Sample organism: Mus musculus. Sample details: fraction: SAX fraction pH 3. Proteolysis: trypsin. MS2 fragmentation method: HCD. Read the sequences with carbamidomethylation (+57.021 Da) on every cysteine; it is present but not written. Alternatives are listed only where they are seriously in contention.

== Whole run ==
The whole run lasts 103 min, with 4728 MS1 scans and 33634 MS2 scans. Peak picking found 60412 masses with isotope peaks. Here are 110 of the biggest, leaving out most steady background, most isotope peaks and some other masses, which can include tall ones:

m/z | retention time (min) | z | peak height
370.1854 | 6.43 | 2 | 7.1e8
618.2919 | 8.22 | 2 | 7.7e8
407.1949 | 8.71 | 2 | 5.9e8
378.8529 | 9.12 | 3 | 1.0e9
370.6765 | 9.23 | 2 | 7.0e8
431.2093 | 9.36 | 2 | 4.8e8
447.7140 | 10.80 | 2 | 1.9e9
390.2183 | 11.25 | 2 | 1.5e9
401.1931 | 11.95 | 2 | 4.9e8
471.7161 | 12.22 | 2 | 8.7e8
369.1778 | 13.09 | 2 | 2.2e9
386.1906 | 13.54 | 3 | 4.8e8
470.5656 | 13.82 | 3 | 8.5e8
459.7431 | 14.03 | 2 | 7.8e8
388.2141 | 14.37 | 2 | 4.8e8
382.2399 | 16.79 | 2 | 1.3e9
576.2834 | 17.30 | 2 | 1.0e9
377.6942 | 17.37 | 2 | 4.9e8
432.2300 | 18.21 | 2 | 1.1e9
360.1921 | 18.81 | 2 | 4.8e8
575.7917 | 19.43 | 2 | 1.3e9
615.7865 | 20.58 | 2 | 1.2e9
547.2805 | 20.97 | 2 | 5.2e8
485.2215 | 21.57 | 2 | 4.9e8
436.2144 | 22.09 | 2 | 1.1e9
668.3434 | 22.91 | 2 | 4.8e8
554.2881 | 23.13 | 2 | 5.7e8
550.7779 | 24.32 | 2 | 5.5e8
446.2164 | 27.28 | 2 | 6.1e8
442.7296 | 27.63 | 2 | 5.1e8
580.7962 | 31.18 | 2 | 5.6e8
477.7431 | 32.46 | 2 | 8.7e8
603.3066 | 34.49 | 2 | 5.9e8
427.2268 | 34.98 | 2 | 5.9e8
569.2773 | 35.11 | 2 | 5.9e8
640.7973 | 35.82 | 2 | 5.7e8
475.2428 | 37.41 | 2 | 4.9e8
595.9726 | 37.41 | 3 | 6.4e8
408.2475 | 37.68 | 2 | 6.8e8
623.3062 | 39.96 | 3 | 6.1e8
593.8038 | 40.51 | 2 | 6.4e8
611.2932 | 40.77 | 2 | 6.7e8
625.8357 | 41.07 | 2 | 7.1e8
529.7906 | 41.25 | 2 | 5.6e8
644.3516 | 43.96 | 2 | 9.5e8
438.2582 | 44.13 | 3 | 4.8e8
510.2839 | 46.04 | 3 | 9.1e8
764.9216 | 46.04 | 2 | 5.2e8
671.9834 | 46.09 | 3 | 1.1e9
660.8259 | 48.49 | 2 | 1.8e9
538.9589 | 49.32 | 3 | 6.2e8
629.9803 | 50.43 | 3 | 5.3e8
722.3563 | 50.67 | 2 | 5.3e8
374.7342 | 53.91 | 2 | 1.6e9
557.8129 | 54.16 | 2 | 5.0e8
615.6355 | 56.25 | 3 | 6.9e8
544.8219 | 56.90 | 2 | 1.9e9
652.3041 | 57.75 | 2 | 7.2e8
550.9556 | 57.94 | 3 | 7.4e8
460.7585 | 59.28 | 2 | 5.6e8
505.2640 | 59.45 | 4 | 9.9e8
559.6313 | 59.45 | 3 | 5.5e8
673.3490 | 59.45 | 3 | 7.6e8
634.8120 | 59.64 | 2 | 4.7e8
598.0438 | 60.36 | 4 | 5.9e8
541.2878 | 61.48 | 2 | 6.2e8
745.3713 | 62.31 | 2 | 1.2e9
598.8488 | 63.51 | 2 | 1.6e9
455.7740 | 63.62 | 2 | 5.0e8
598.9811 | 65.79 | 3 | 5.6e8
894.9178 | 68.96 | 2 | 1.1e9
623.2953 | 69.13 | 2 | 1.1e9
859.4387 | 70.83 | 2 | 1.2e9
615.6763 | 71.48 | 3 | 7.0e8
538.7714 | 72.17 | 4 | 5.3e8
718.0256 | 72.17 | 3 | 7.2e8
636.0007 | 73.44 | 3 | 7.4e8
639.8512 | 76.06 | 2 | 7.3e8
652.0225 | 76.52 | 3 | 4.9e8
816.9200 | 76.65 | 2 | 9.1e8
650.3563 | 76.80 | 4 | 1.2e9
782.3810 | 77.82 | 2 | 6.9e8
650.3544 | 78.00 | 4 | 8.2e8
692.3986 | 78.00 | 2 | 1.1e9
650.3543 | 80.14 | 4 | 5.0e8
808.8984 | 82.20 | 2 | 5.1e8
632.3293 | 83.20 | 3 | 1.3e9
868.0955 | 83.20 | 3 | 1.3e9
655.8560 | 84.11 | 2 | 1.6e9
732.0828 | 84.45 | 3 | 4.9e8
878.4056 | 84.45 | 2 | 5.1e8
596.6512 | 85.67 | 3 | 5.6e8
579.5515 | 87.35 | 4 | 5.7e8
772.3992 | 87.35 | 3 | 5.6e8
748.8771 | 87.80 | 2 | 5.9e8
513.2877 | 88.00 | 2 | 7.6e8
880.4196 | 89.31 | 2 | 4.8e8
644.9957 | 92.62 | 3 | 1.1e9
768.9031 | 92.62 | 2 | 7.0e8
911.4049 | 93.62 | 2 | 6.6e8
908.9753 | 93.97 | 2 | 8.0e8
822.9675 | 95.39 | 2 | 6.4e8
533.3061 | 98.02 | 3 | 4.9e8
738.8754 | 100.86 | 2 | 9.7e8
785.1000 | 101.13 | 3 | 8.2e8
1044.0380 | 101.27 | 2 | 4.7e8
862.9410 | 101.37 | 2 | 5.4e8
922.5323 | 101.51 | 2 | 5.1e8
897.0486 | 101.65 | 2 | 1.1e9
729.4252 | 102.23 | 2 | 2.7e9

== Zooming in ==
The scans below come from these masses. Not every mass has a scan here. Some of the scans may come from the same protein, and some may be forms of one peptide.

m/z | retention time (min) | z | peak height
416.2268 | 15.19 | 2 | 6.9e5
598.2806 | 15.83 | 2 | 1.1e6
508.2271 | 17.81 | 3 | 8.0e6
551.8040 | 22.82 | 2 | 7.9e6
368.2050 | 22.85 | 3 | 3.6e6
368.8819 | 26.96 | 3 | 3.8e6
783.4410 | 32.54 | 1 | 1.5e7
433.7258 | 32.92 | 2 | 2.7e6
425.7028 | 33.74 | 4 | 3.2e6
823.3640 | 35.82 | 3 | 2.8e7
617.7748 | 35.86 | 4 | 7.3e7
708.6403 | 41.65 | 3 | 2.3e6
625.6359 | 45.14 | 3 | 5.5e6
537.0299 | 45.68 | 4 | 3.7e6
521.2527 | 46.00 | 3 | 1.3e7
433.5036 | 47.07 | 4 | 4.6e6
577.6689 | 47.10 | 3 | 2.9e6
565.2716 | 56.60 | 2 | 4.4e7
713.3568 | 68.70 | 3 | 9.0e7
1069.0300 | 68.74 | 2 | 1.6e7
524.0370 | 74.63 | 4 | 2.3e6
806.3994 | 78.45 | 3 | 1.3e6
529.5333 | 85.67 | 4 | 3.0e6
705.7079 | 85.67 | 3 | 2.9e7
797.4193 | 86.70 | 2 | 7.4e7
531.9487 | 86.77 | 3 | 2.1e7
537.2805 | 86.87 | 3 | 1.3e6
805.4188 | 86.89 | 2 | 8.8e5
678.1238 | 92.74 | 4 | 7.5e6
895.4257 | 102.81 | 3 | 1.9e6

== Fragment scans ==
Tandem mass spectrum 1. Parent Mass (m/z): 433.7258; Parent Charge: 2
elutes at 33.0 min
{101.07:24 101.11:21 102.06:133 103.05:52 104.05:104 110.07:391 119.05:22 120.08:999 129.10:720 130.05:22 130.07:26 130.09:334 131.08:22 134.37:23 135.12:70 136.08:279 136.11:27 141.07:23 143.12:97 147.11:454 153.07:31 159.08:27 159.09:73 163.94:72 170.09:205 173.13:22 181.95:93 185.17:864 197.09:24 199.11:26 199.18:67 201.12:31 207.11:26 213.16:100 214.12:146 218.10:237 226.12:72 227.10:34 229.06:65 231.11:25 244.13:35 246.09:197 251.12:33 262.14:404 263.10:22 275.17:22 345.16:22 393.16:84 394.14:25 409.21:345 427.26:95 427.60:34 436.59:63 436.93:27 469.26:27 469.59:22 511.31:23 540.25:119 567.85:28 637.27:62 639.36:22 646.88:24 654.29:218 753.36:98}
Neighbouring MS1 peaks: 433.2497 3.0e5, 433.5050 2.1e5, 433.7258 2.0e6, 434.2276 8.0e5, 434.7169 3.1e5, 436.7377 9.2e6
Explained peaks: y1+ at 147.11, y2+ at 262.14, y3+ at 409.21, y4+ at 540.25, y5+ at 654.29, y6+ at 753.36, b2+ at 213.16, y1-H2O+ at 129.10, y1-NH3+ at 130.09, y2-H2O+ at 244.13, y5-NH3+ at 637.27, a2+ at 185.17, internal VN at 214.12, internal NM-CO at 218.10, internal NM at 246.09, internal FD at 263.10, internal VNM at 345.16, internal NMF at 393.16, internal MFD at 394.14, Imm-K at 101.11, Imm-M at 104.05, Imm-F at 120.08
Candidate sequences:
#1 LVNMFDK (confidence 99%)
Protein: Chaperone Ric-8A (Ric8a, Q3TIR3)

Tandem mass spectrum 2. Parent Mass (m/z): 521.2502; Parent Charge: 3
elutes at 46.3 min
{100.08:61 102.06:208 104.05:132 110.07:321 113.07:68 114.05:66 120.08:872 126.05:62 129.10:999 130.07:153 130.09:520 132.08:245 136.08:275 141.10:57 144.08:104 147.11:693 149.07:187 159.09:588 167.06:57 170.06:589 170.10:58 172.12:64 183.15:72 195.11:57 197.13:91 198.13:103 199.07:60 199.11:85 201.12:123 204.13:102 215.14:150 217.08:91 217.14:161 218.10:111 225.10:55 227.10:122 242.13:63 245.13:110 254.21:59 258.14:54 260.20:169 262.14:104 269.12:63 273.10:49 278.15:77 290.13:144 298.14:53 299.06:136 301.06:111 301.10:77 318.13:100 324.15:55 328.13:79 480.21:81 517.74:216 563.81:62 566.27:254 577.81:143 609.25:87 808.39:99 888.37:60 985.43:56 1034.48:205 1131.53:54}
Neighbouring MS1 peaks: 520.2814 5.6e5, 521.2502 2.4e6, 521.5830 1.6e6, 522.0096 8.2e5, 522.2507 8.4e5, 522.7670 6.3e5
Explained peaks: y1+ at 147.11, y2+ at 262.14, y4+ at 480.21, y5+ at 609.25, y7+ at 808.39, y9+ at 1034.48, y9++ at 517.74, y10+ at 1131.53, y10++ at 566.27, b2+ at 318.13, y1-H2O+ at 129.10, y1-NH3+ at 130.09, a2+ at 290.13, internal PEA at 298.14, internal PPE at 324.15, Imm-E at 102.06, Imm-M at 104.05, Imm-W at 159.09
Candidate sequences:
#1 WMIPPEAKESMDK (confidence 99%)
Protein: Isocitrate dehydrogenase [NAD] subunit alpha, mitochondrial (Idh3a, Q9D6R2)

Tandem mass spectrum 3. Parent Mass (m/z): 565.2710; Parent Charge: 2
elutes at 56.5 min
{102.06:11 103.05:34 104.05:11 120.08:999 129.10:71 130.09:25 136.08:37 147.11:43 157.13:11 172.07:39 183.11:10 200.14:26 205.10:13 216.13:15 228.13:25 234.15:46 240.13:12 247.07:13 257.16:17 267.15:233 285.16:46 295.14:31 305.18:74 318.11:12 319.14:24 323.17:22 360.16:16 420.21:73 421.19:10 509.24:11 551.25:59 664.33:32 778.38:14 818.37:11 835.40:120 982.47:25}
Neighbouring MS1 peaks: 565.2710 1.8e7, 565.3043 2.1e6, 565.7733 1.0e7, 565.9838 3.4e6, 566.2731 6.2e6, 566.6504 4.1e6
Explained peaks: y1+ at 147.11, y2+ at 234.15, y3+ at 305.18, y4+ at 420.21, y5+ at 551.25, y6+ at 664.33, y7+ at 778.38, y8+ at 835.40, y9+ at 982.47, b2+ at 295.14, y1-H2O+ at 129.10, y1-NH3+ at 130.09, y2-H2O+ at 216.13, y8-NH3+ at 818.37, a2+ at 267.15, internal GN at 172.07, internal NL-CO at 200.14, internal FG at 205.10, internal NL at 228.13, internal MD at 247.07, internal GNL at 285.16, internal MDA at 318.11, internal FGN at 319.14, internal LMD at 360.16, Imm-M at 104.05, Imm-F at 120.08
Candidate sequences:
#1 FFGNLMDASK (confidence 99%)
Protein: Phosphoglucomutase-1 (Pgm1, Q9D0F9)

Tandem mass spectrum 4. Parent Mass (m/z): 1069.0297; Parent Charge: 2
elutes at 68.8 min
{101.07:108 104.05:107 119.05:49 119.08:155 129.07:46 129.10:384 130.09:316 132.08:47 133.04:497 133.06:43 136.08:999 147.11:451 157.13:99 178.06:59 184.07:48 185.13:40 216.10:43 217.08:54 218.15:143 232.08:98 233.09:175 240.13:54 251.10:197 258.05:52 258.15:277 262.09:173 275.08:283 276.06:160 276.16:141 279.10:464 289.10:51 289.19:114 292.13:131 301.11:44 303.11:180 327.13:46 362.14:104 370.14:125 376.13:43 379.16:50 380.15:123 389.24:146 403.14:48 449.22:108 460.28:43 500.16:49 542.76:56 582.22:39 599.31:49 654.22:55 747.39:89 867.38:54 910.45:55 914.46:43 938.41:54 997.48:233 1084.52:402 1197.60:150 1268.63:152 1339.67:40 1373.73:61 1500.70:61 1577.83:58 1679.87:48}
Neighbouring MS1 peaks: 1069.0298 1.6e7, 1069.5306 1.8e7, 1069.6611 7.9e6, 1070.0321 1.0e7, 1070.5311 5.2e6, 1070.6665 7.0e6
Explained peaks: y1+ at 147.11, y2+ at 276.16, y3+ at 389.24, y4+ at 460.28, y13+ at 1373.73, y15+ at 1577.83, b3+ at 301.11, y1-H2O+ at 129.10, y1-NH3+ at 130.09, y2-H2O+ at 258.15, b4-H2O+ at 370.14, Imm-Q at 101.07
Candidate sequences:
#1 ADNSATGFGTGTRALEQALEK (confidence 90%)
Protein: Aminopeptidase N (Anpep, P97449)

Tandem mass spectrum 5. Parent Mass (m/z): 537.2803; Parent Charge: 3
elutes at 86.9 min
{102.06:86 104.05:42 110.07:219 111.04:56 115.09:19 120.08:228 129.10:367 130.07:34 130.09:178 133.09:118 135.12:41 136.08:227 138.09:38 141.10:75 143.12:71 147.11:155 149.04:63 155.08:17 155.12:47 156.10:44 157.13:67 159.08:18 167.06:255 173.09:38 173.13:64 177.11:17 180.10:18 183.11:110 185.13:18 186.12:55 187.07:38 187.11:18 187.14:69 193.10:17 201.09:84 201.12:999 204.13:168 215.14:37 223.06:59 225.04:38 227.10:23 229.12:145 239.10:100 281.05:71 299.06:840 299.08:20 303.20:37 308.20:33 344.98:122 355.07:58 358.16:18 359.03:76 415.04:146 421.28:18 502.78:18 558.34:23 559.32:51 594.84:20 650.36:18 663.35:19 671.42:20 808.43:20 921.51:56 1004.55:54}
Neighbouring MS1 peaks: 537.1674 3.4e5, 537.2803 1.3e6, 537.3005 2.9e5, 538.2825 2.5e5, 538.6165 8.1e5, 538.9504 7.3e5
Explained peaks: y1+ at 147.11, y2+ at 204.13, y3+ at 303.20, y7+ at 808.43, y8+ at 921.51, b2+ at 229.12, b3+ at 358.16, y1-H2O+ at 129.10, y1-NH3+ at 130.09, y2-H2O+ at 186.12, y2-NH3+ at 187.11, y9-CH4SO+ at 1004.55, a2+ at 201.12, Imm-E at 102.06, Imm-M at 104.05, Imm-F at 120.08
Candidate sequences:
#1 DLEALM[Oxidation]LDRSFVGK (confidence 99%)
Protein: Phosphoglucomutase-1 (Pgm1, Q9D0F9)

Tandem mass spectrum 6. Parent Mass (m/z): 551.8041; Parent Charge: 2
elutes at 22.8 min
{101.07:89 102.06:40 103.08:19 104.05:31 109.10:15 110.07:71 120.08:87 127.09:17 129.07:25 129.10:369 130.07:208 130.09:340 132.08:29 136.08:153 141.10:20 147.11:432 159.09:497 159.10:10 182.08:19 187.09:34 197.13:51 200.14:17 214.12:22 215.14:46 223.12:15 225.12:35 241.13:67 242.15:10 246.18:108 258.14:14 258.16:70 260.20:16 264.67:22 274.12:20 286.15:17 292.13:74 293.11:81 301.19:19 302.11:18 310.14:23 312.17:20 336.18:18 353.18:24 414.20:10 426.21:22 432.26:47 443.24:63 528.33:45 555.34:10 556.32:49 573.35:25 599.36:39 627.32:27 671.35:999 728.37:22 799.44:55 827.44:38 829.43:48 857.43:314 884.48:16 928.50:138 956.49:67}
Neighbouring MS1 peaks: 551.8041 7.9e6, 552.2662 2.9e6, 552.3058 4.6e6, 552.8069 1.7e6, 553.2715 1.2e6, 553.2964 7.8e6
Explained peaks: y1+ at 147.11, y2+ at 246.18, y3+ at 432.26, b2+ at 258.16, b4+ at 443.24, b5+ at 556.32, b6+ at 671.35, b6++ at 336.18, b7+ at 857.43, b8+ at 956.49, y1-H2O+ at 129.10, y1-NH3+ at 130.09, y7-H2O+ at 827.44, b2-NH3+ at 241.13, b3-NH3+ at 312.17, b4-NH3+ at 426.21, a5+ at 528.33, a7+ at 829.43, a8+ at 928.50, internal DW-CO at 274.12, internal WV at 286.15, internal DW at 302.11, internal ANID at 414.20, Imm-W at 159.09
Candidate sequences:
#1 TRANIDWVK (confidence 99%)
Protein: Aminopeptidase N (Anpep, P97449)

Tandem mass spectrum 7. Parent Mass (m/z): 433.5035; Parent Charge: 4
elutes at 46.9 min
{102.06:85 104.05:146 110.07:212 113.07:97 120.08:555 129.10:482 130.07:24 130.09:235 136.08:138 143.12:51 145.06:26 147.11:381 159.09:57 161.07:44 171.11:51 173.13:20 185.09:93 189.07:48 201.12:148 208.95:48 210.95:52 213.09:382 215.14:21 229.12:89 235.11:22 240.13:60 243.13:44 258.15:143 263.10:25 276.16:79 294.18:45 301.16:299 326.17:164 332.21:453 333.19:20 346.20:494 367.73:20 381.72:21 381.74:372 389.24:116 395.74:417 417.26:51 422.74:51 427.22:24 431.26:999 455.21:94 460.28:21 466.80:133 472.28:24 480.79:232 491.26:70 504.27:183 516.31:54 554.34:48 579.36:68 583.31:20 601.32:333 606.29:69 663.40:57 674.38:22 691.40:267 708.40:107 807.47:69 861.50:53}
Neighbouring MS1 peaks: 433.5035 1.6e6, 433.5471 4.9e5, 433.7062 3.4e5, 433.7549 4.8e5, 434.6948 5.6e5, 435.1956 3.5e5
Explained peaks: y1+ at 147.11, y2+ at 276.16, y3+ at 389.24, y4+ at 504.27, y5+ at 601.32, y5++ at 301.16, b2+ at 171.11, b5+ at 554.34, b6+ at 691.40, b6++ at 346.20, b7++ at 395.74, b8+ at 861.50, b8++ at 431.26, b9++ at 480.79, b10++ at 516.31, y1-H2O+ at 129.10, y1-NH3+ at 130.09, y2-H2O+ at 258.15, y5-H2O+ at 583.31, b6-NH3+ at 674.38, b8-NH3++ at 422.74, b9-NH3++ at 472.28, a2+ at 143.12, a6+ at 663.40, internal PD-CO at 185.09, internal DL-CO at 201.12, internal PD at 213.09, internal LE-CO at 215.14, internal DL at 229.12, internal LE at 243.13, internal PDL at 326.17, internal PDLE at 455.21, Imm-E at 102.06, Imm-H at 110.07
Candidate sequences:
#1 LGRLNHVAVAVPDLEK (confidence 99%)
Protein: Methylmalonyl-CoA epimerase, mitochondrial (Mcee, Q9D1I5)

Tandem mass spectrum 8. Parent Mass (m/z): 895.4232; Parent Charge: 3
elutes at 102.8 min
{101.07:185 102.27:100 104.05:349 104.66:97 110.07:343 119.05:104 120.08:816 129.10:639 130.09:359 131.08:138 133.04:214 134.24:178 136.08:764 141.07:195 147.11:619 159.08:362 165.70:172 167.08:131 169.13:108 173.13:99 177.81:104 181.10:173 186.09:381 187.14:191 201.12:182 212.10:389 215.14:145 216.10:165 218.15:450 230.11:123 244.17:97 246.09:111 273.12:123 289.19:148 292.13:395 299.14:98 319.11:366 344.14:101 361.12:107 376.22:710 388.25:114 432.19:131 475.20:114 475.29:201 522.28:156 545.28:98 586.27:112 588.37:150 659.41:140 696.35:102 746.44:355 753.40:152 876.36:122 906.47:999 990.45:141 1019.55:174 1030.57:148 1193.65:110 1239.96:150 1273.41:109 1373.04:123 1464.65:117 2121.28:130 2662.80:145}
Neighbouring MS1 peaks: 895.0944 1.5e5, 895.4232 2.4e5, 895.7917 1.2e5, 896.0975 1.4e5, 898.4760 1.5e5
Explained peaks: y1+ at 147.11, y2+ at 218.15, y3+ at 289.19, y4+ at 376.22, y5+ at 475.29, y6+ at 588.37, y7+ at 659.41, y8+ at 746.44, y9+ at 906.47, y10+ at 1019.55, b2+ at 159.08, b3+ at 230.11, b5+ at 475.20, b9+ at 990.45, y1-H2O+ at 129.10, y1-NH3+ at 130.09, y2-NH3+ at 201.12, b2-H2O+ at 141.07, b3-H2O+ at 212.10, a2+ at 131.08, internal AN at 186.09, internal TI-CO at 187.14, internal TI at 215.14, internal NM at 246.09, internal SAN at 273.12, internal CSA at 319.11, internal ICSA at 432.19, Imm-M at 104.05, Imm-C(cam) at 133.04
Candidate sequences:
#1 ASANMDLMRADMGGAATICSAIVSAAK selected as M+1 (confidence 80%)
#2 ASAN[Deamidated]MDLMRADMGGAATICSAIVSAAK (confidence 10%)
A deamidated peptide is hard to tell from a heavier isotope of the unmodified one.
Protein: Cytosol aminopeptidase (Lap3, Q9CPY7)

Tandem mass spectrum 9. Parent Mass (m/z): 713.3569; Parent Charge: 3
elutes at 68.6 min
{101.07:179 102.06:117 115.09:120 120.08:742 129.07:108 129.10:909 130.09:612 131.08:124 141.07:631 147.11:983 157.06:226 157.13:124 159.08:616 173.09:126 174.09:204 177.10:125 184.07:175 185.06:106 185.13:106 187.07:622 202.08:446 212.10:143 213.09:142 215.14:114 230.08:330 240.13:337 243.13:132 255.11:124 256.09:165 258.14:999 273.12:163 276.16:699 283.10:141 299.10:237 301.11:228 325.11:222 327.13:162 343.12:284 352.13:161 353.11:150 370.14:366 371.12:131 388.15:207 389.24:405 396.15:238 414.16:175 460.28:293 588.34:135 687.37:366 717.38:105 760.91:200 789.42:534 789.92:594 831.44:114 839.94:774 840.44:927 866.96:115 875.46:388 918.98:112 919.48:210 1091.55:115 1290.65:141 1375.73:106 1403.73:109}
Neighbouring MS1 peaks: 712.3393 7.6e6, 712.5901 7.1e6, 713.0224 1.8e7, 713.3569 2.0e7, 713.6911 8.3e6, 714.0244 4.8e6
Explained peaks: y1+ at 147.11, y2+ at 276.16, y3+ at 389.24, y4+ at 460.28, y5+ at 588.34, y6+ at 717.38, y13++ at 687.37, y14++ at 760.91, y15++ at 789.42, y16++ at 839.94, y17++ at 875.46, y18++ at 918.98, b2+ at 187.07, b3+ at 301.11, b4+ at 388.15, y1-H2O+ at 129.10, y1-NH3+ at 130.09, y2-H2O+ at 258.14, y16-NH3++ at 831.44, b3-H2O+ at 283.10, b4-H2O+ at 370.14, b4-NH3+ at 371.12, a2+ at 159.08, a3+ at 273.12, internal AL-CO at 157.13, internal AT at 173.09, internal NS-CO at 174.09, internal NS-H2O at 184.07, internal AL at 185.13, internal NS at 202.08, internal LE-CO at 215.14, internal DN at 230.08, internal LE at 243.13, Imm-Q at 101.07, Imm-E at 102.06, Imm-F at 120.08, y15++ isotope at 789.92, y16++ isotope at 840.44, y18++ isotope at 919.48
Candidate sequences:
#1 ADNSATGFGTGTRALEQALEK selected as M+1 (confidence 99%)
Protein: Aminopeptidase N (Anpep, P97449)

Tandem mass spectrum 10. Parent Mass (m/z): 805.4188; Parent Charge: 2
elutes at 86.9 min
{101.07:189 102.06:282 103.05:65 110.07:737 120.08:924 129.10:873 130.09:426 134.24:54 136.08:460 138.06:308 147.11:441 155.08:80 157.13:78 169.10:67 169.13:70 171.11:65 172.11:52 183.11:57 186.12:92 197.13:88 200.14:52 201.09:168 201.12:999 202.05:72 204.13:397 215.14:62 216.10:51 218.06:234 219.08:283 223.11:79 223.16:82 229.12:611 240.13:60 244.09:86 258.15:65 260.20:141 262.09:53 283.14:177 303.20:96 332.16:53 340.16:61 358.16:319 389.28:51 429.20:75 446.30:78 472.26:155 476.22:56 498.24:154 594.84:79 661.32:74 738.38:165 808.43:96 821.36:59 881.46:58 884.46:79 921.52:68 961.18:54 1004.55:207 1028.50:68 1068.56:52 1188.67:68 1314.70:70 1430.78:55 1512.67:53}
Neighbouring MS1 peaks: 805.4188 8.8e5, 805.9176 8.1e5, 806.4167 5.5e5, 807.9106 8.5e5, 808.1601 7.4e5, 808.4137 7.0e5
The same neutral mass as scan 5, at another charge and at about the same time. Shared peaks include that scan's b2+, b3+, y1+, y2+, y3+, y7+ and y8+.
Explained peaks: y1+ at 147.11, y2+ at 204.13, y3+ at 303.20, y7+ at 808.43, y8+ at 921.52, y9+ at 1068.56, b2+ at 229.12, b3+ at 358.16, b4+ at 429.20, y1-H2O+ at 129.10, y1-NH3+ at 130.09, y2-H2O+ at 186.12, y9-CH4SO+ at 1004.55, y11-CH4SO+ at 1188.67, a2+ at 201.12, internal ALM[Oxidation] at 332.16, Imm-E at 102.06, Imm-F at 120.08
Candidate sequences:
#1 DLEALM[Oxidation]LDRSFVGK (confidence 99%)
Protein: Phosphoglucomutase-1 (Pgm1, Q9D0F9)

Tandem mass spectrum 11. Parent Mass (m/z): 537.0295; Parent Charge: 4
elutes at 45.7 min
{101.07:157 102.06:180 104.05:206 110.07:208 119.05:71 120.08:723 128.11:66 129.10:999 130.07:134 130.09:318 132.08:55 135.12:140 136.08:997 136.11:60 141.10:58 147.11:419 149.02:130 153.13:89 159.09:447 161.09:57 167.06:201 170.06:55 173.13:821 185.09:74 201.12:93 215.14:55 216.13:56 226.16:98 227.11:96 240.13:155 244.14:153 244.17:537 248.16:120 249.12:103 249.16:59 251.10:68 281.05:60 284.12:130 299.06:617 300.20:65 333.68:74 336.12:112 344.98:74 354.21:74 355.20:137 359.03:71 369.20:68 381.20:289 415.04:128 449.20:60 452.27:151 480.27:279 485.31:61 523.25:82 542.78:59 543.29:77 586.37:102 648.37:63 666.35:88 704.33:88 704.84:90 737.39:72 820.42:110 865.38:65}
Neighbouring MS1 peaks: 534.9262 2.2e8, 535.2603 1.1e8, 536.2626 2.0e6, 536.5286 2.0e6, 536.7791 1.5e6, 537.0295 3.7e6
Explained peaks: y1+ at 147.11, y2+ at 244.17, y4+ at 485.31, y5+ at 648.37, y7+ at 820.42, b2+ at 244.14, b3+ at 381.20, b4+ at 480.27, b5+ at 666.35, b5++ at 333.68, b6+ at 737.39, b6++ at 369.20, y1-H2O+ at 129.10, y1-NH3+ at 130.09, y2-H2O+ at 226.16, y3-H2O+ at 354.21, y3-NH3+ at 355.20, b2-NH3+ at 227.11, a4+ at 452.27, internal GDY at 336.12, internal LGDY at 449.20, Imm-Q at 101.07, Imm-E at 102.06, Imm-H at 110.07, Imm-Y at 136.08, Imm-W at 159.09
Candidate sequences:
#1 SRHVWASKEELGDYLQPK selected as M+2 (confidence 99%)
Protein: Large ribosomal subunit protein mL46 (Mrpl46, Q9EQI8)

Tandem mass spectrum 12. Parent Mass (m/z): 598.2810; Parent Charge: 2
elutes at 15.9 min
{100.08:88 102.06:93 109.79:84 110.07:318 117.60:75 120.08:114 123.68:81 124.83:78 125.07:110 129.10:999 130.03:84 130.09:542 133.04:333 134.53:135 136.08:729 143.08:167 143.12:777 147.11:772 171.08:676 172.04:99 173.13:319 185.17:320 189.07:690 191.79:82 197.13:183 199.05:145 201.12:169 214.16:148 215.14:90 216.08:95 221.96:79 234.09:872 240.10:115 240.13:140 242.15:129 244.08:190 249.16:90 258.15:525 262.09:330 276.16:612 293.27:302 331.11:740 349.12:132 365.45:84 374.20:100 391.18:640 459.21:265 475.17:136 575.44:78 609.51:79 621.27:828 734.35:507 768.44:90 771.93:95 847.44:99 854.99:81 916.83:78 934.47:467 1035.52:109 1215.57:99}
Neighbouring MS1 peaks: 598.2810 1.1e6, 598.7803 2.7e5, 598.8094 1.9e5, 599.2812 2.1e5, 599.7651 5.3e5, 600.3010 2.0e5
Explained peaks: y1+ at 147.11, y2+ at 276.16, y3+ at 391.18, y5+ at 621.27, y6+ at 734.35, y7+ at 847.44, y8+ at 934.47, y9+ at 1035.52, b2+ at 262.09, b3+ at 349.12, y1-H2O+ at 129.10, y1-NH3+ at 130.09, y2-H2O+ at 258.15, b2-H2O+ at 244.08, b3-H2O+ at 331.11, a1+ at 133.04, a2+ at 234.09, internal SI-CO at 173.13, internal IT-H2O at 197.13, internal SI at 201.12, internal IT at 215.14, internal ITED at 459.21, internal TEDE at 475.17, Imm-E at 102.06
Candidate sequences:
#1 CTSIITEDEK (confidence 99%)
Protein: Acid ceramidase (Asah1, Q9WV54)

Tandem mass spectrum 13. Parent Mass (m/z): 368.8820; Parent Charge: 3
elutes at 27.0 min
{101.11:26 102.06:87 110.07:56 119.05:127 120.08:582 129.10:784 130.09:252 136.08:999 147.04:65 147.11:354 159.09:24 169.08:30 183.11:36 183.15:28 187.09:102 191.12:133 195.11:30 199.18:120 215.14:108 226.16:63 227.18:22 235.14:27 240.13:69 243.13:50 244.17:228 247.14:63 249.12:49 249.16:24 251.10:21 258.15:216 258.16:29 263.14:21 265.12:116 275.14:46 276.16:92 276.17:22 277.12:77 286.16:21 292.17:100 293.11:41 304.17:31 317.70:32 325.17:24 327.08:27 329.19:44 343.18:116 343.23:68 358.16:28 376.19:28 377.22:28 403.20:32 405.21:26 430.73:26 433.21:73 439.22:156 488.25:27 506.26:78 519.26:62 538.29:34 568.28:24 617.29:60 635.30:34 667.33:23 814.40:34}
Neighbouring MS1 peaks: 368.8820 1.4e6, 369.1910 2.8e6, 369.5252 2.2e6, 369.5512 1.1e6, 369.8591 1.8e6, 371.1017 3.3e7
Explained peaks: y1+ at 147.11, y2+ at 244.17, y3+ at 343.23, y5++ at 317.70, b2+ at 227.18, y1-H2O+ at 129.10, y1-NH3+ at 130.09, y2-H2O+ at 226.16, y7-H2O++ at 430.73, a2+ at 199.18, internal LED at 358.16, internal DYKV at 506.26, Imm-K at 101.11, Imm-E at 102.06, Imm-Y at 136.08
Candidate sequences:
#1 LLEDYKVPK (confidence 99%)
Protein: Bifunctional arginine demethylase and lysyl-hydroxylase JMJD6 (Jmjd6, Q9ERI5)

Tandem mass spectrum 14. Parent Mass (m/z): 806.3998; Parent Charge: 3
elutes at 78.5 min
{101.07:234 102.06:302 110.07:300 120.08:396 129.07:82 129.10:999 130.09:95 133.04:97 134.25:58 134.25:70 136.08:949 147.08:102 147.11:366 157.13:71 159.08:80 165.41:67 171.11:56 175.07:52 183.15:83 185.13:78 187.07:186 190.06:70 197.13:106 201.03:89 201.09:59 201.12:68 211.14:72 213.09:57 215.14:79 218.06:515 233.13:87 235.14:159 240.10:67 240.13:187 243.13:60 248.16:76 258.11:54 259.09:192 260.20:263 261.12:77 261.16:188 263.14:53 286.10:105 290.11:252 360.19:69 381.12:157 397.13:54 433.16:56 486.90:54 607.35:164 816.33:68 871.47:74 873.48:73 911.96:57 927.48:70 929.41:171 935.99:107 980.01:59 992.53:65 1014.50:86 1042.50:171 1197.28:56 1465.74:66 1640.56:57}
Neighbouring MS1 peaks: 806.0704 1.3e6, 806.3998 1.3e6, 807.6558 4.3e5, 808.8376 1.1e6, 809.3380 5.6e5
Explained peaks: -
Candidate sequences: unidentified

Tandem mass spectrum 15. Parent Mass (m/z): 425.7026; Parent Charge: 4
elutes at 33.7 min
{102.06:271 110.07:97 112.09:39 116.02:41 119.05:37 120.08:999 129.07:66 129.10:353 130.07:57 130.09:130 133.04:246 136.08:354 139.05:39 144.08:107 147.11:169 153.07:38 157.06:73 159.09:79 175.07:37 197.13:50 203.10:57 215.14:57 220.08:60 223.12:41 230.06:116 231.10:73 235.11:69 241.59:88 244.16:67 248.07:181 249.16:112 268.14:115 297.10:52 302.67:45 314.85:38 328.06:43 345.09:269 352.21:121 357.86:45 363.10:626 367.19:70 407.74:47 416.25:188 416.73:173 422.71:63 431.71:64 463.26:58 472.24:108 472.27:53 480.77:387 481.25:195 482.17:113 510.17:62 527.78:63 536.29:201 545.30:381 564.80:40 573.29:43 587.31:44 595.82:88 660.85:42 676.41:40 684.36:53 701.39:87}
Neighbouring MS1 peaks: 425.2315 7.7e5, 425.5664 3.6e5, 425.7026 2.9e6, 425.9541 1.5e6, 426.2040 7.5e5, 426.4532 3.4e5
Explained peaks: y1+ at 147.11, y6++ at 416.25, y7++ at 480.77, y8++ at 545.30, y9++ at 595.82, b2+ at 248.07, b3+ at 363.10, b4+ at 510.17, y1-H2O+ at 129.10, y1-NH3+ at 130.09, y5-NH3+ at 701.39, y6-NH3++ at 407.74, y8-H2O++ at 536.29, y9-NH3++ at 587.31, b2-H2O+ at 230.06, b3-H2O+ at 345.09, a1+ at 133.04, a2+ at 220.08, a4+ at 482.17, internal TE-CO at 203.10, internal TE at 231.10, Imm-E at 102.06, Imm-R-NH3 at 112.09, Imm-F at 120.08
Candidate sequences:
#1 CSDFTEEICRRVK (confidence 99%)
Protein: Isocitrate dehydrogenase [NAD] subunit alpha, mitochondrial (Idh3a, Q9D6R2)

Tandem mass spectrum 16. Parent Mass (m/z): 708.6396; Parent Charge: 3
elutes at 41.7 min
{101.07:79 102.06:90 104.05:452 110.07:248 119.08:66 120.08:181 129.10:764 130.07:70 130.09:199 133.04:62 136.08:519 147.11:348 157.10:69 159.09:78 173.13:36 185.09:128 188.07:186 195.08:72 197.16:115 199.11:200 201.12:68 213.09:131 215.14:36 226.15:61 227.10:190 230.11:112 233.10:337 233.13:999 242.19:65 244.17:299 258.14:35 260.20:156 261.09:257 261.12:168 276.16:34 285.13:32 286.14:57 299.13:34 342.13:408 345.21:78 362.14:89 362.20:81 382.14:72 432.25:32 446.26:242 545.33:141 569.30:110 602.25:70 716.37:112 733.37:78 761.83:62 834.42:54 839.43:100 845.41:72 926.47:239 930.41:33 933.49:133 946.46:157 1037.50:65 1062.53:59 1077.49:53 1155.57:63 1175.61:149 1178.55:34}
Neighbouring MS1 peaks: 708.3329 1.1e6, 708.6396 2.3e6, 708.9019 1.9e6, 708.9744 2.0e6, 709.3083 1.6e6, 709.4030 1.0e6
Explained peaks: y1+ at 147.11, y2+ at 244.17, y3+ at 345.21, y4+ at 432.25, y5+ at 569.30, y6+ at 716.37, y7+ at 845.41, y8+ at 946.46, y9+ at 1077.49, y10+ at 1178.55, y13++ at 761.83, b2+ at 261.12, b5+ at 602.25, y1-H2O+ at 129.10, y1-NH3+ at 130.09, y2-H2O+ at 226.15, a2+ at 233.13, internal PS-CO at 157.10, internal PS at 185.09, internal TP at 199.11, internal DP at 213.09, internal PE at 227.10, internal TM at 233.10, internal FH at 285.13, internal STP at 286.14, internal PED at 342.13, internal MTE at 362.14, Imm-E at 102.06, Imm-M at 104.05, Imm-H at 110.07, Imm-F at 120.08, Imm-C(cam) at 133.04, Imm-Y at 136.08
Candidate sequences:
#1 PYPEDPSCTMTEFHSTPK (confidence 99%)
Protein: Aminopeptidase N (Anpep, P97449)

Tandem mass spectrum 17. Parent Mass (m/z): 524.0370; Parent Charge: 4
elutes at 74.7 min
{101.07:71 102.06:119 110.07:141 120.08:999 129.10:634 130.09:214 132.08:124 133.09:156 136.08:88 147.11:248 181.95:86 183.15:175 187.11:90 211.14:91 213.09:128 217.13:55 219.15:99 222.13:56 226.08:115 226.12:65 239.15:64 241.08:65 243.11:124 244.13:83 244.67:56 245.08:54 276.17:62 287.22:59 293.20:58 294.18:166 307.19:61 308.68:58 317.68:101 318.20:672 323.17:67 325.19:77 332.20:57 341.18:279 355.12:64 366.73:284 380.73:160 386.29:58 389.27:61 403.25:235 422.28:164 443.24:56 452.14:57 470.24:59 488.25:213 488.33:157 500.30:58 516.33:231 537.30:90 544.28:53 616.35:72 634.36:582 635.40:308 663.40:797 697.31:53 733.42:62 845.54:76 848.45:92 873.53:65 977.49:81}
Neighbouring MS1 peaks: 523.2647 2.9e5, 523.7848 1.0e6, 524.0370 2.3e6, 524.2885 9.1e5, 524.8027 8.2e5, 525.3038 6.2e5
Explained peaks: y1+ at 147.11, y2+ at 294.18, y3+ at 422.28, y4+ at 537.30, y5+ at 634.36, y5++ at 317.68, y6+ at 733.42, y7+ at 848.45, y8+ at 977.49, b3+ at 403.25, b4+ at 516.33, b5+ at 663.40, b5++ at 332.20, b6++ at 380.73, b7+ at 873.53, y1-H2O+ at 129.10, y1-NH3+ at 130.09, y2-H2O+ at 276.17, y5-H2O+ at 616.35, y5-H2O++ at 308.68, y9-H2O++ at 544.28, a2+ at 219.15, a4+ at 488.33, a5+ at 635.40, a7+ at 845.54, internal PL-CO at 183.15, internal PL at 211.14, internal PD at 213.09, internal NQ at 243.11, internal DK at 244.13, internal ED at 245.08, internal PLN at 325.19, internal PDK at 341.18, internal PDKF at 488.25, internal PLNQED at 697.31, Imm-Q at 101.07, Imm-E at 102.06, Imm-F at 120.08
Candidate sequences:
#1 FVRLFPLNQEDVPDKFK selected as M+1 (confidence 99%)
Protein: Translation initiation factor eIF2B subunit alpha (Eif2b1, Q99LC8)

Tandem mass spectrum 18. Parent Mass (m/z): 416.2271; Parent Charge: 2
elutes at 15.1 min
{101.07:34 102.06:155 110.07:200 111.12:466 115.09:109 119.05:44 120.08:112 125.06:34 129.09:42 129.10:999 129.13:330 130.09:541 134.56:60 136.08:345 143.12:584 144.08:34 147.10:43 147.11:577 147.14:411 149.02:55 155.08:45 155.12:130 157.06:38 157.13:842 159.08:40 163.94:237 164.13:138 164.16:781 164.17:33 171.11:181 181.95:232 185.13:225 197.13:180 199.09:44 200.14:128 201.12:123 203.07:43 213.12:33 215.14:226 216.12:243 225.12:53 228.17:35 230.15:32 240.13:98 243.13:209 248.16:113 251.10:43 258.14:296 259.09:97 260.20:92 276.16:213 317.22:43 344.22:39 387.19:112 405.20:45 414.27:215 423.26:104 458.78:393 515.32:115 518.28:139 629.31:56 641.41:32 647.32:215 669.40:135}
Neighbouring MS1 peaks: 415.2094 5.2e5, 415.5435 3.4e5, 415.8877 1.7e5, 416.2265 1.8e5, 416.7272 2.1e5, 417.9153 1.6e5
Explained peaks: y1+ at 147.11, y2+ at 276.16, y3+ at 405.20, y4+ at 518.28, y5+ at 647.32, b2+ at 185.13, y1-H2O+ at 129.10, y1-NH3+ at 130.09, y2-H2O+ at 258.14, y3-H2O+ at 387.19, y5-H2O+ at 629.31, a2+ at 157.13, Imm-E at 102.06
Candidate sequences:
#1 LAELEEK (confidence 40%)
#2 IAELEEK (confidence 40%)
#3 IAIEEEK (confidence 10%)
Protein: Protein PAT1 homolog 1 (Patl1, Q3TC46) (or a close relative), if the peptide is right

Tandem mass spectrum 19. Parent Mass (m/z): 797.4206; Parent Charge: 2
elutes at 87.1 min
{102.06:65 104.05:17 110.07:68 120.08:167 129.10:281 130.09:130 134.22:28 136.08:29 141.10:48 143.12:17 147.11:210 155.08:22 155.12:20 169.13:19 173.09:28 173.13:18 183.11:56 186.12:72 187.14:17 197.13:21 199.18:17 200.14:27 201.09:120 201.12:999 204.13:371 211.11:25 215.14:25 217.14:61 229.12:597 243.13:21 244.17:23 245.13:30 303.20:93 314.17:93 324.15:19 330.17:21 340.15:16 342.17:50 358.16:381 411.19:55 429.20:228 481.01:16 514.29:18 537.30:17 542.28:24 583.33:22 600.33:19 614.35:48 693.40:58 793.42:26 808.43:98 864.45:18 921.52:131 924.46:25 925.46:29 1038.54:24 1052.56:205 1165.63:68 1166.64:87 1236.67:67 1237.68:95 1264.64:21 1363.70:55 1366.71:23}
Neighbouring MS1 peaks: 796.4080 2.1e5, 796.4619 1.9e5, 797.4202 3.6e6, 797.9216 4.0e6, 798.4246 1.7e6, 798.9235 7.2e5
Against scan 5, this peptide measures about 15.99 Da lighter. Recurring here: that scan's b2+, b3+, y1+, y2+, y3+, y7+ and y8+.
Explained peaks: y1+ at 147.11, y2+ at 204.13, y3+ at 303.20, y5+ at 537.30, y6+ at 693.40, y7+ at 808.43, y8+ at 921.52, y9+ at 1052.56, y10+ at 1165.63, y10++ at 583.33, y11+ at 1236.67, b2+ at 229.12, b3+ at 358.16, b4+ at 429.20, b5+ at 542.28, y1-H2O+ at 129.10, y1-NH3+ at 130.09, y2-H2O+ at 186.12, b2-H2O+ at 211.11, b3-H2O+ at 340.15, b4-H2O+ at 411.19, a2+ at 201.12, a3+ at 330.17, a5+ at 514.29, internal EA-CO at 173.09, internal EA at 201.09, internal LE-CO at 215.14, internal LM-CO at 217.14, internal LE at 243.13, internal LM at 245.13, internal LEA at 314.17, Imm-E at 102.06, Imm-M at 104.05, Imm-F at 120.08, y10+ isotope at 1166.64, y11+ isotope at 1237.68
Candidate sequences:
#1 DLEALMLDRSFVGK (confidence 99%)
Protein: Phosphoglucomutase-1 (Pgm1, Q9D0F9)

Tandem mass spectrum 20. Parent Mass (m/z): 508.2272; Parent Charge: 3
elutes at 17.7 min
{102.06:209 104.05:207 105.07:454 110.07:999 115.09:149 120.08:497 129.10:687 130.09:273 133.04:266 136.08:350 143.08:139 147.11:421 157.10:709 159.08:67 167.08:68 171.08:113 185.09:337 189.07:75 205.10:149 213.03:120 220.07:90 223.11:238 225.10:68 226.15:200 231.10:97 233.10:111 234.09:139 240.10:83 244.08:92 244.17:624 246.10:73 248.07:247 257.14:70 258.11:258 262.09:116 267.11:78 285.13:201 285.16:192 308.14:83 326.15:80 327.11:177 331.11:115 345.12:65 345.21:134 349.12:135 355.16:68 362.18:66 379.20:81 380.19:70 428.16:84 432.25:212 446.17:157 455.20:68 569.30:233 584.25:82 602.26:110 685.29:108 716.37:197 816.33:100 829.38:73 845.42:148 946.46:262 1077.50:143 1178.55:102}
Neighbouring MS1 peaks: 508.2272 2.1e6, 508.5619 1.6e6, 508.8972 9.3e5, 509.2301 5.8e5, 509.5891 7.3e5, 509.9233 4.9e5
Against scan 16, the neutral mass is about 601.24 Da lighter. Shared peaks include scan 16's y3+, y4+, y5+, y6+, y7+, y8+, y9+ and y10+.
Explained peaks: y1+ at 147.11, y2+ at 244.17, y3+ at 345.21, y4+ at 432.25, y5+ at 569.30, y5++ at 285.16, y6+ at 716.37, y7+ at 845.42, y8+ at 946.46, y9+ at 1077.50, y10+ at 1178.55, b2+ at 185.09, b3+ at 345.12, b4+ at 446.17, y1-H2O+ at 129.10, y1-NH3+ at 130.09, y2-H2O+ at 226.15, b2-H2O+ at 167.08, b3-H2O+ at 327.11, b4-H2O+ at 428.16, a2+ at 157.10, internal TM-CO at 205.10, internal SC-CO at 220.07, internal HS at 225.10, internal TE at 231.10, internal TM at 233.10, internal CT-CO at 234.09, internal CT-H2O at 244.08, internal SC at 248.07, internal FH-CO at 257.14, internal CT at 262.09, internal FH at 285.13, internal HST-H2O at 308.14, internal HST at 326.15, internal SCT-H2O at 331.11, internal SCT at 349.12, Imm-E at 102.06, Imm-M at 104.05, Imm-H at 110.07, Imm-F at 120.08, Imm-C(cam) at 133.04
Candidate sequences:
#1 PSCTMTEFHSTPK (confidence 99%)
Protein: Aminopeptidase N (Anpep, P97449)

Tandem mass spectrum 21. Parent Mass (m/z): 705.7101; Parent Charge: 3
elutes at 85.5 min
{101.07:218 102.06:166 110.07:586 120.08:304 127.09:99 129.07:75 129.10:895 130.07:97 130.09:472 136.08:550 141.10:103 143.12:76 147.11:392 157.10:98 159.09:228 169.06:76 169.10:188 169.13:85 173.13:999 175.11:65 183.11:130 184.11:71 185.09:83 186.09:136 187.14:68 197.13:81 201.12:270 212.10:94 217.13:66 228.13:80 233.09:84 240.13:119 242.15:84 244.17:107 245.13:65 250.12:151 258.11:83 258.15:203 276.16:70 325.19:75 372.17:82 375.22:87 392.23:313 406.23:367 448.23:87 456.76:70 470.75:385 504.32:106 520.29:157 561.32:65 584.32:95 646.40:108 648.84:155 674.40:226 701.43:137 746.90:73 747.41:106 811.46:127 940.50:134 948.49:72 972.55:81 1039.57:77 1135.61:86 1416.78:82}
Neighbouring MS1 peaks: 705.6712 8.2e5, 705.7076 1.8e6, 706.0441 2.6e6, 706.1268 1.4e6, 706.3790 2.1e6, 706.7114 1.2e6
Explained peaks: y1+ at 147.11, y2+ at 276.16, y3+ at 375.22, y8+ at 948.49, b3+ at 448.23, b4+ at 561.32, b5+ at 674.40, b6+ at 811.46, b6++ at 406.23, b7+ at 940.50, b7++ at 470.75, b8+ at 1039.57, b8++ at 520.29, b9++ at 584.32, b10++ at 648.84, y1-H2O+ at 129.10, y1-NH3+ at 130.09, y2-H2O+ at 258.15, b12-H2O++ at 746.90, a5+ at 646.40, Imm-Q at 101.07, Imm-E at 102.06, Imm-H at 110.07, Imm-Y at 136.08
Candidate sequences:
#1 YQRLLHEVQELTTEVEK (confidence 99%)
Protein: Dynactin subunit 2 (Dctn2, Q99KJ8)

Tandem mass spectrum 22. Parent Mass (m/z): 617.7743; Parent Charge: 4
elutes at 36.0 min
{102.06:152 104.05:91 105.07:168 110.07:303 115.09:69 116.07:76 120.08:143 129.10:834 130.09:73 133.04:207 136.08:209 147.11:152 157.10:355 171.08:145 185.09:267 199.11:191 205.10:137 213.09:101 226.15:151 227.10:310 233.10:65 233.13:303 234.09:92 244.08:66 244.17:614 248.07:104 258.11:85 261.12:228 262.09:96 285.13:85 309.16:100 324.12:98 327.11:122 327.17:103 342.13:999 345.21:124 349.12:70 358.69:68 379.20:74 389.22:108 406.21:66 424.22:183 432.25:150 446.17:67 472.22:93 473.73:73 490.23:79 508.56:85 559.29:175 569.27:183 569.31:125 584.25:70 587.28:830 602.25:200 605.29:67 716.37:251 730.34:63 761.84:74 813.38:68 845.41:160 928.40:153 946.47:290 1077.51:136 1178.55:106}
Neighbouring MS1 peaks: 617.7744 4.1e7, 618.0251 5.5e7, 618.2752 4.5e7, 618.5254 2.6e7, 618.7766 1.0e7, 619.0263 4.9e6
Relative to scan 16, this peptide measures about 344.17 Da heavier. The peaks in common include scan 16's y4+, y5+, y6+, y7+, y8+, y9+, y10+ and y13++. Moved by the same mass: that scan's b2+ to 605.29 (b5+ here).
Explained peaks: y1+ at 147.11, y2+ at 244.17, y3+ at 345.21, y4+ at 432.25, y5+ at 569.31, y6+ at 716.37, y6++ at 358.69, y7+ at 845.41, y8+ at 946.47, y8++ at 473.73, y9+ at 1077.51, y10+ at 1178.55, y13++ at 761.84, b5+ at 605.29, y1-H2O+ at 129.10, y1-NH3+ at 130.09, y2-H2O+ at 226.15, b3-H2O+ at 327.17, b4-H2O+ at 424.22, b5-H2O+ at 587.28, b7-H2O+ at 813.38, b8-H2O+ at 928.40, a1+ at 102.06, internal PS-CO at 157.10, internal PS at 185.09, internal TP at 199.11, internal TM-CO at 205.10, internal DP at 213.09, internal PE at 227.10, internal TM at 233.10, internal PY-CO at 233.13, internal CT-CO at 234.09, internal CT-H2O at 244.08, internal SC at 248.07, internal PY at 261.12, internal CT at 262.09, internal FH at 285.13, internal PED-H2O at 324.12, internal PED at 342.13, internal SCT at 349.12, internal KPY at 389.22, internal PSCT at 446.17, internal PYPED at 602.25, Imm-M at 104.05, Imm-H at 110.07, Imm-F at 120.08, Imm-C(cam) at 133.04, Imm-Y at 136.08
Candidate sequences:
#1 ESKPYPEDPSCTMTEFHSTPK (confidence 99%)
Protein: Aminopeptidase N (Anpep, P97449)

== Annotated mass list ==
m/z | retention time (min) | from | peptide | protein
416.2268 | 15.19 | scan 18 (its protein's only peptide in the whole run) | LAELEEK (only a guess) | Patl1 (or a close relative), if the peptide is right (rests on one peptide)
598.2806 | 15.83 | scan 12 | CTSIITEDEK | Asah1
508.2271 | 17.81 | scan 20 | PSCTMTEFHSTPK | Anpep
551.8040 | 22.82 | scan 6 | TRANIDWVK | Anpep
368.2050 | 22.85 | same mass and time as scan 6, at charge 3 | TRANIDWVK | Anpep
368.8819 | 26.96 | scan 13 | LLEDYKVPK | Jmjd6
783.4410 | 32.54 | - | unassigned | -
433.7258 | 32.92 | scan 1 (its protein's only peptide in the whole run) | LVNMFDK | Ric8a (rests on one peptide)
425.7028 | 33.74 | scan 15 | CSDFTEEICRRVK | Idh3a
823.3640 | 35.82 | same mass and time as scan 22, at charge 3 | ESKPYPEDPSCTMTEFHSTPK | Anpep
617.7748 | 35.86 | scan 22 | ESKPYPEDPSCTMTEFHSTPK | Anpep
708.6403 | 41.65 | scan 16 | PYPEDPSCTMTEFHSTPK | Anpep
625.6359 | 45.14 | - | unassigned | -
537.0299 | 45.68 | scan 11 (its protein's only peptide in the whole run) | SRHVWASKEELGDYLQPK selected as M+2 | Mrpl46 (rests on one peptide)
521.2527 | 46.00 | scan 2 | WMIPPEAKESMDK | Idh3a
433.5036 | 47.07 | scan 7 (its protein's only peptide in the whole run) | LGRLNHVAVAVPDLEK | Mcee (rests on one peptide)
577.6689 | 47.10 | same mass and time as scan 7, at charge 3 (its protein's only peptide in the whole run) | LGRLNHVAVAVPDLEK | Mcee (rests on one peptide)
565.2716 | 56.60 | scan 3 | FFGNLMDASK | Pgm1
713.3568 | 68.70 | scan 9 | ADNSATGFGTGTRALEQALEK selected as M+1 | Anpep
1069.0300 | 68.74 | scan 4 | ADNSATGFGTGTRALEQALEK | Anpep
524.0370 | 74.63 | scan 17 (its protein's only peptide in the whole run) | FVRLFPLNQEDVPDKFK selected as M+1 | Eif2b1 (rests on one peptide)
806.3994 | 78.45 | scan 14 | unassigned | -
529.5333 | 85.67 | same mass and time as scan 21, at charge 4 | YQRLLHEVQELTTEVEK | Dctn2
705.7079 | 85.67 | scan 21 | YQRLLHEVQELTTEVEK | Dctn2
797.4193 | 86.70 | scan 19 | DLEALMLDRSFVGK | Pgm1
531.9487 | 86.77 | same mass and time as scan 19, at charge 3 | DLEALMLDRSFVGK | Pgm1
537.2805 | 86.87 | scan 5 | DLEALM[Oxidation]LDRSFVGK | Pgm1
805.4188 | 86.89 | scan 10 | DLEALM[Oxidation]LDRSFVGK | Pgm1
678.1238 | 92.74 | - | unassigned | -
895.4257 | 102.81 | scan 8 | ASANMDLMRADMGGAATICSAIVSAAK selected as M+1 (uncertain) | Lap3

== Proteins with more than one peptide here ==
- Scans 2 and 15: 2 peptides of Isocitrate dehydrogenase [NAD] subunit alpha, mitochondrial (Idh3a, Q9D6R2). These scans cover residues 78-90 and 351-363 of its 366 residues.
- Scans 3, 5, 10 and 19: 2 peptides of Phosphoglucomutase-1 (Pgm1, Q9D0F9). These scans cover residues 361-370 and 444-457 of its 562 residues.
- Scans 4, 6, 9, 16, 20 and 22: 5 peptides of Aminopeptidase N (Anpep, P97449). These scans cover residues 253-273 and 922-951 of its 966 residues.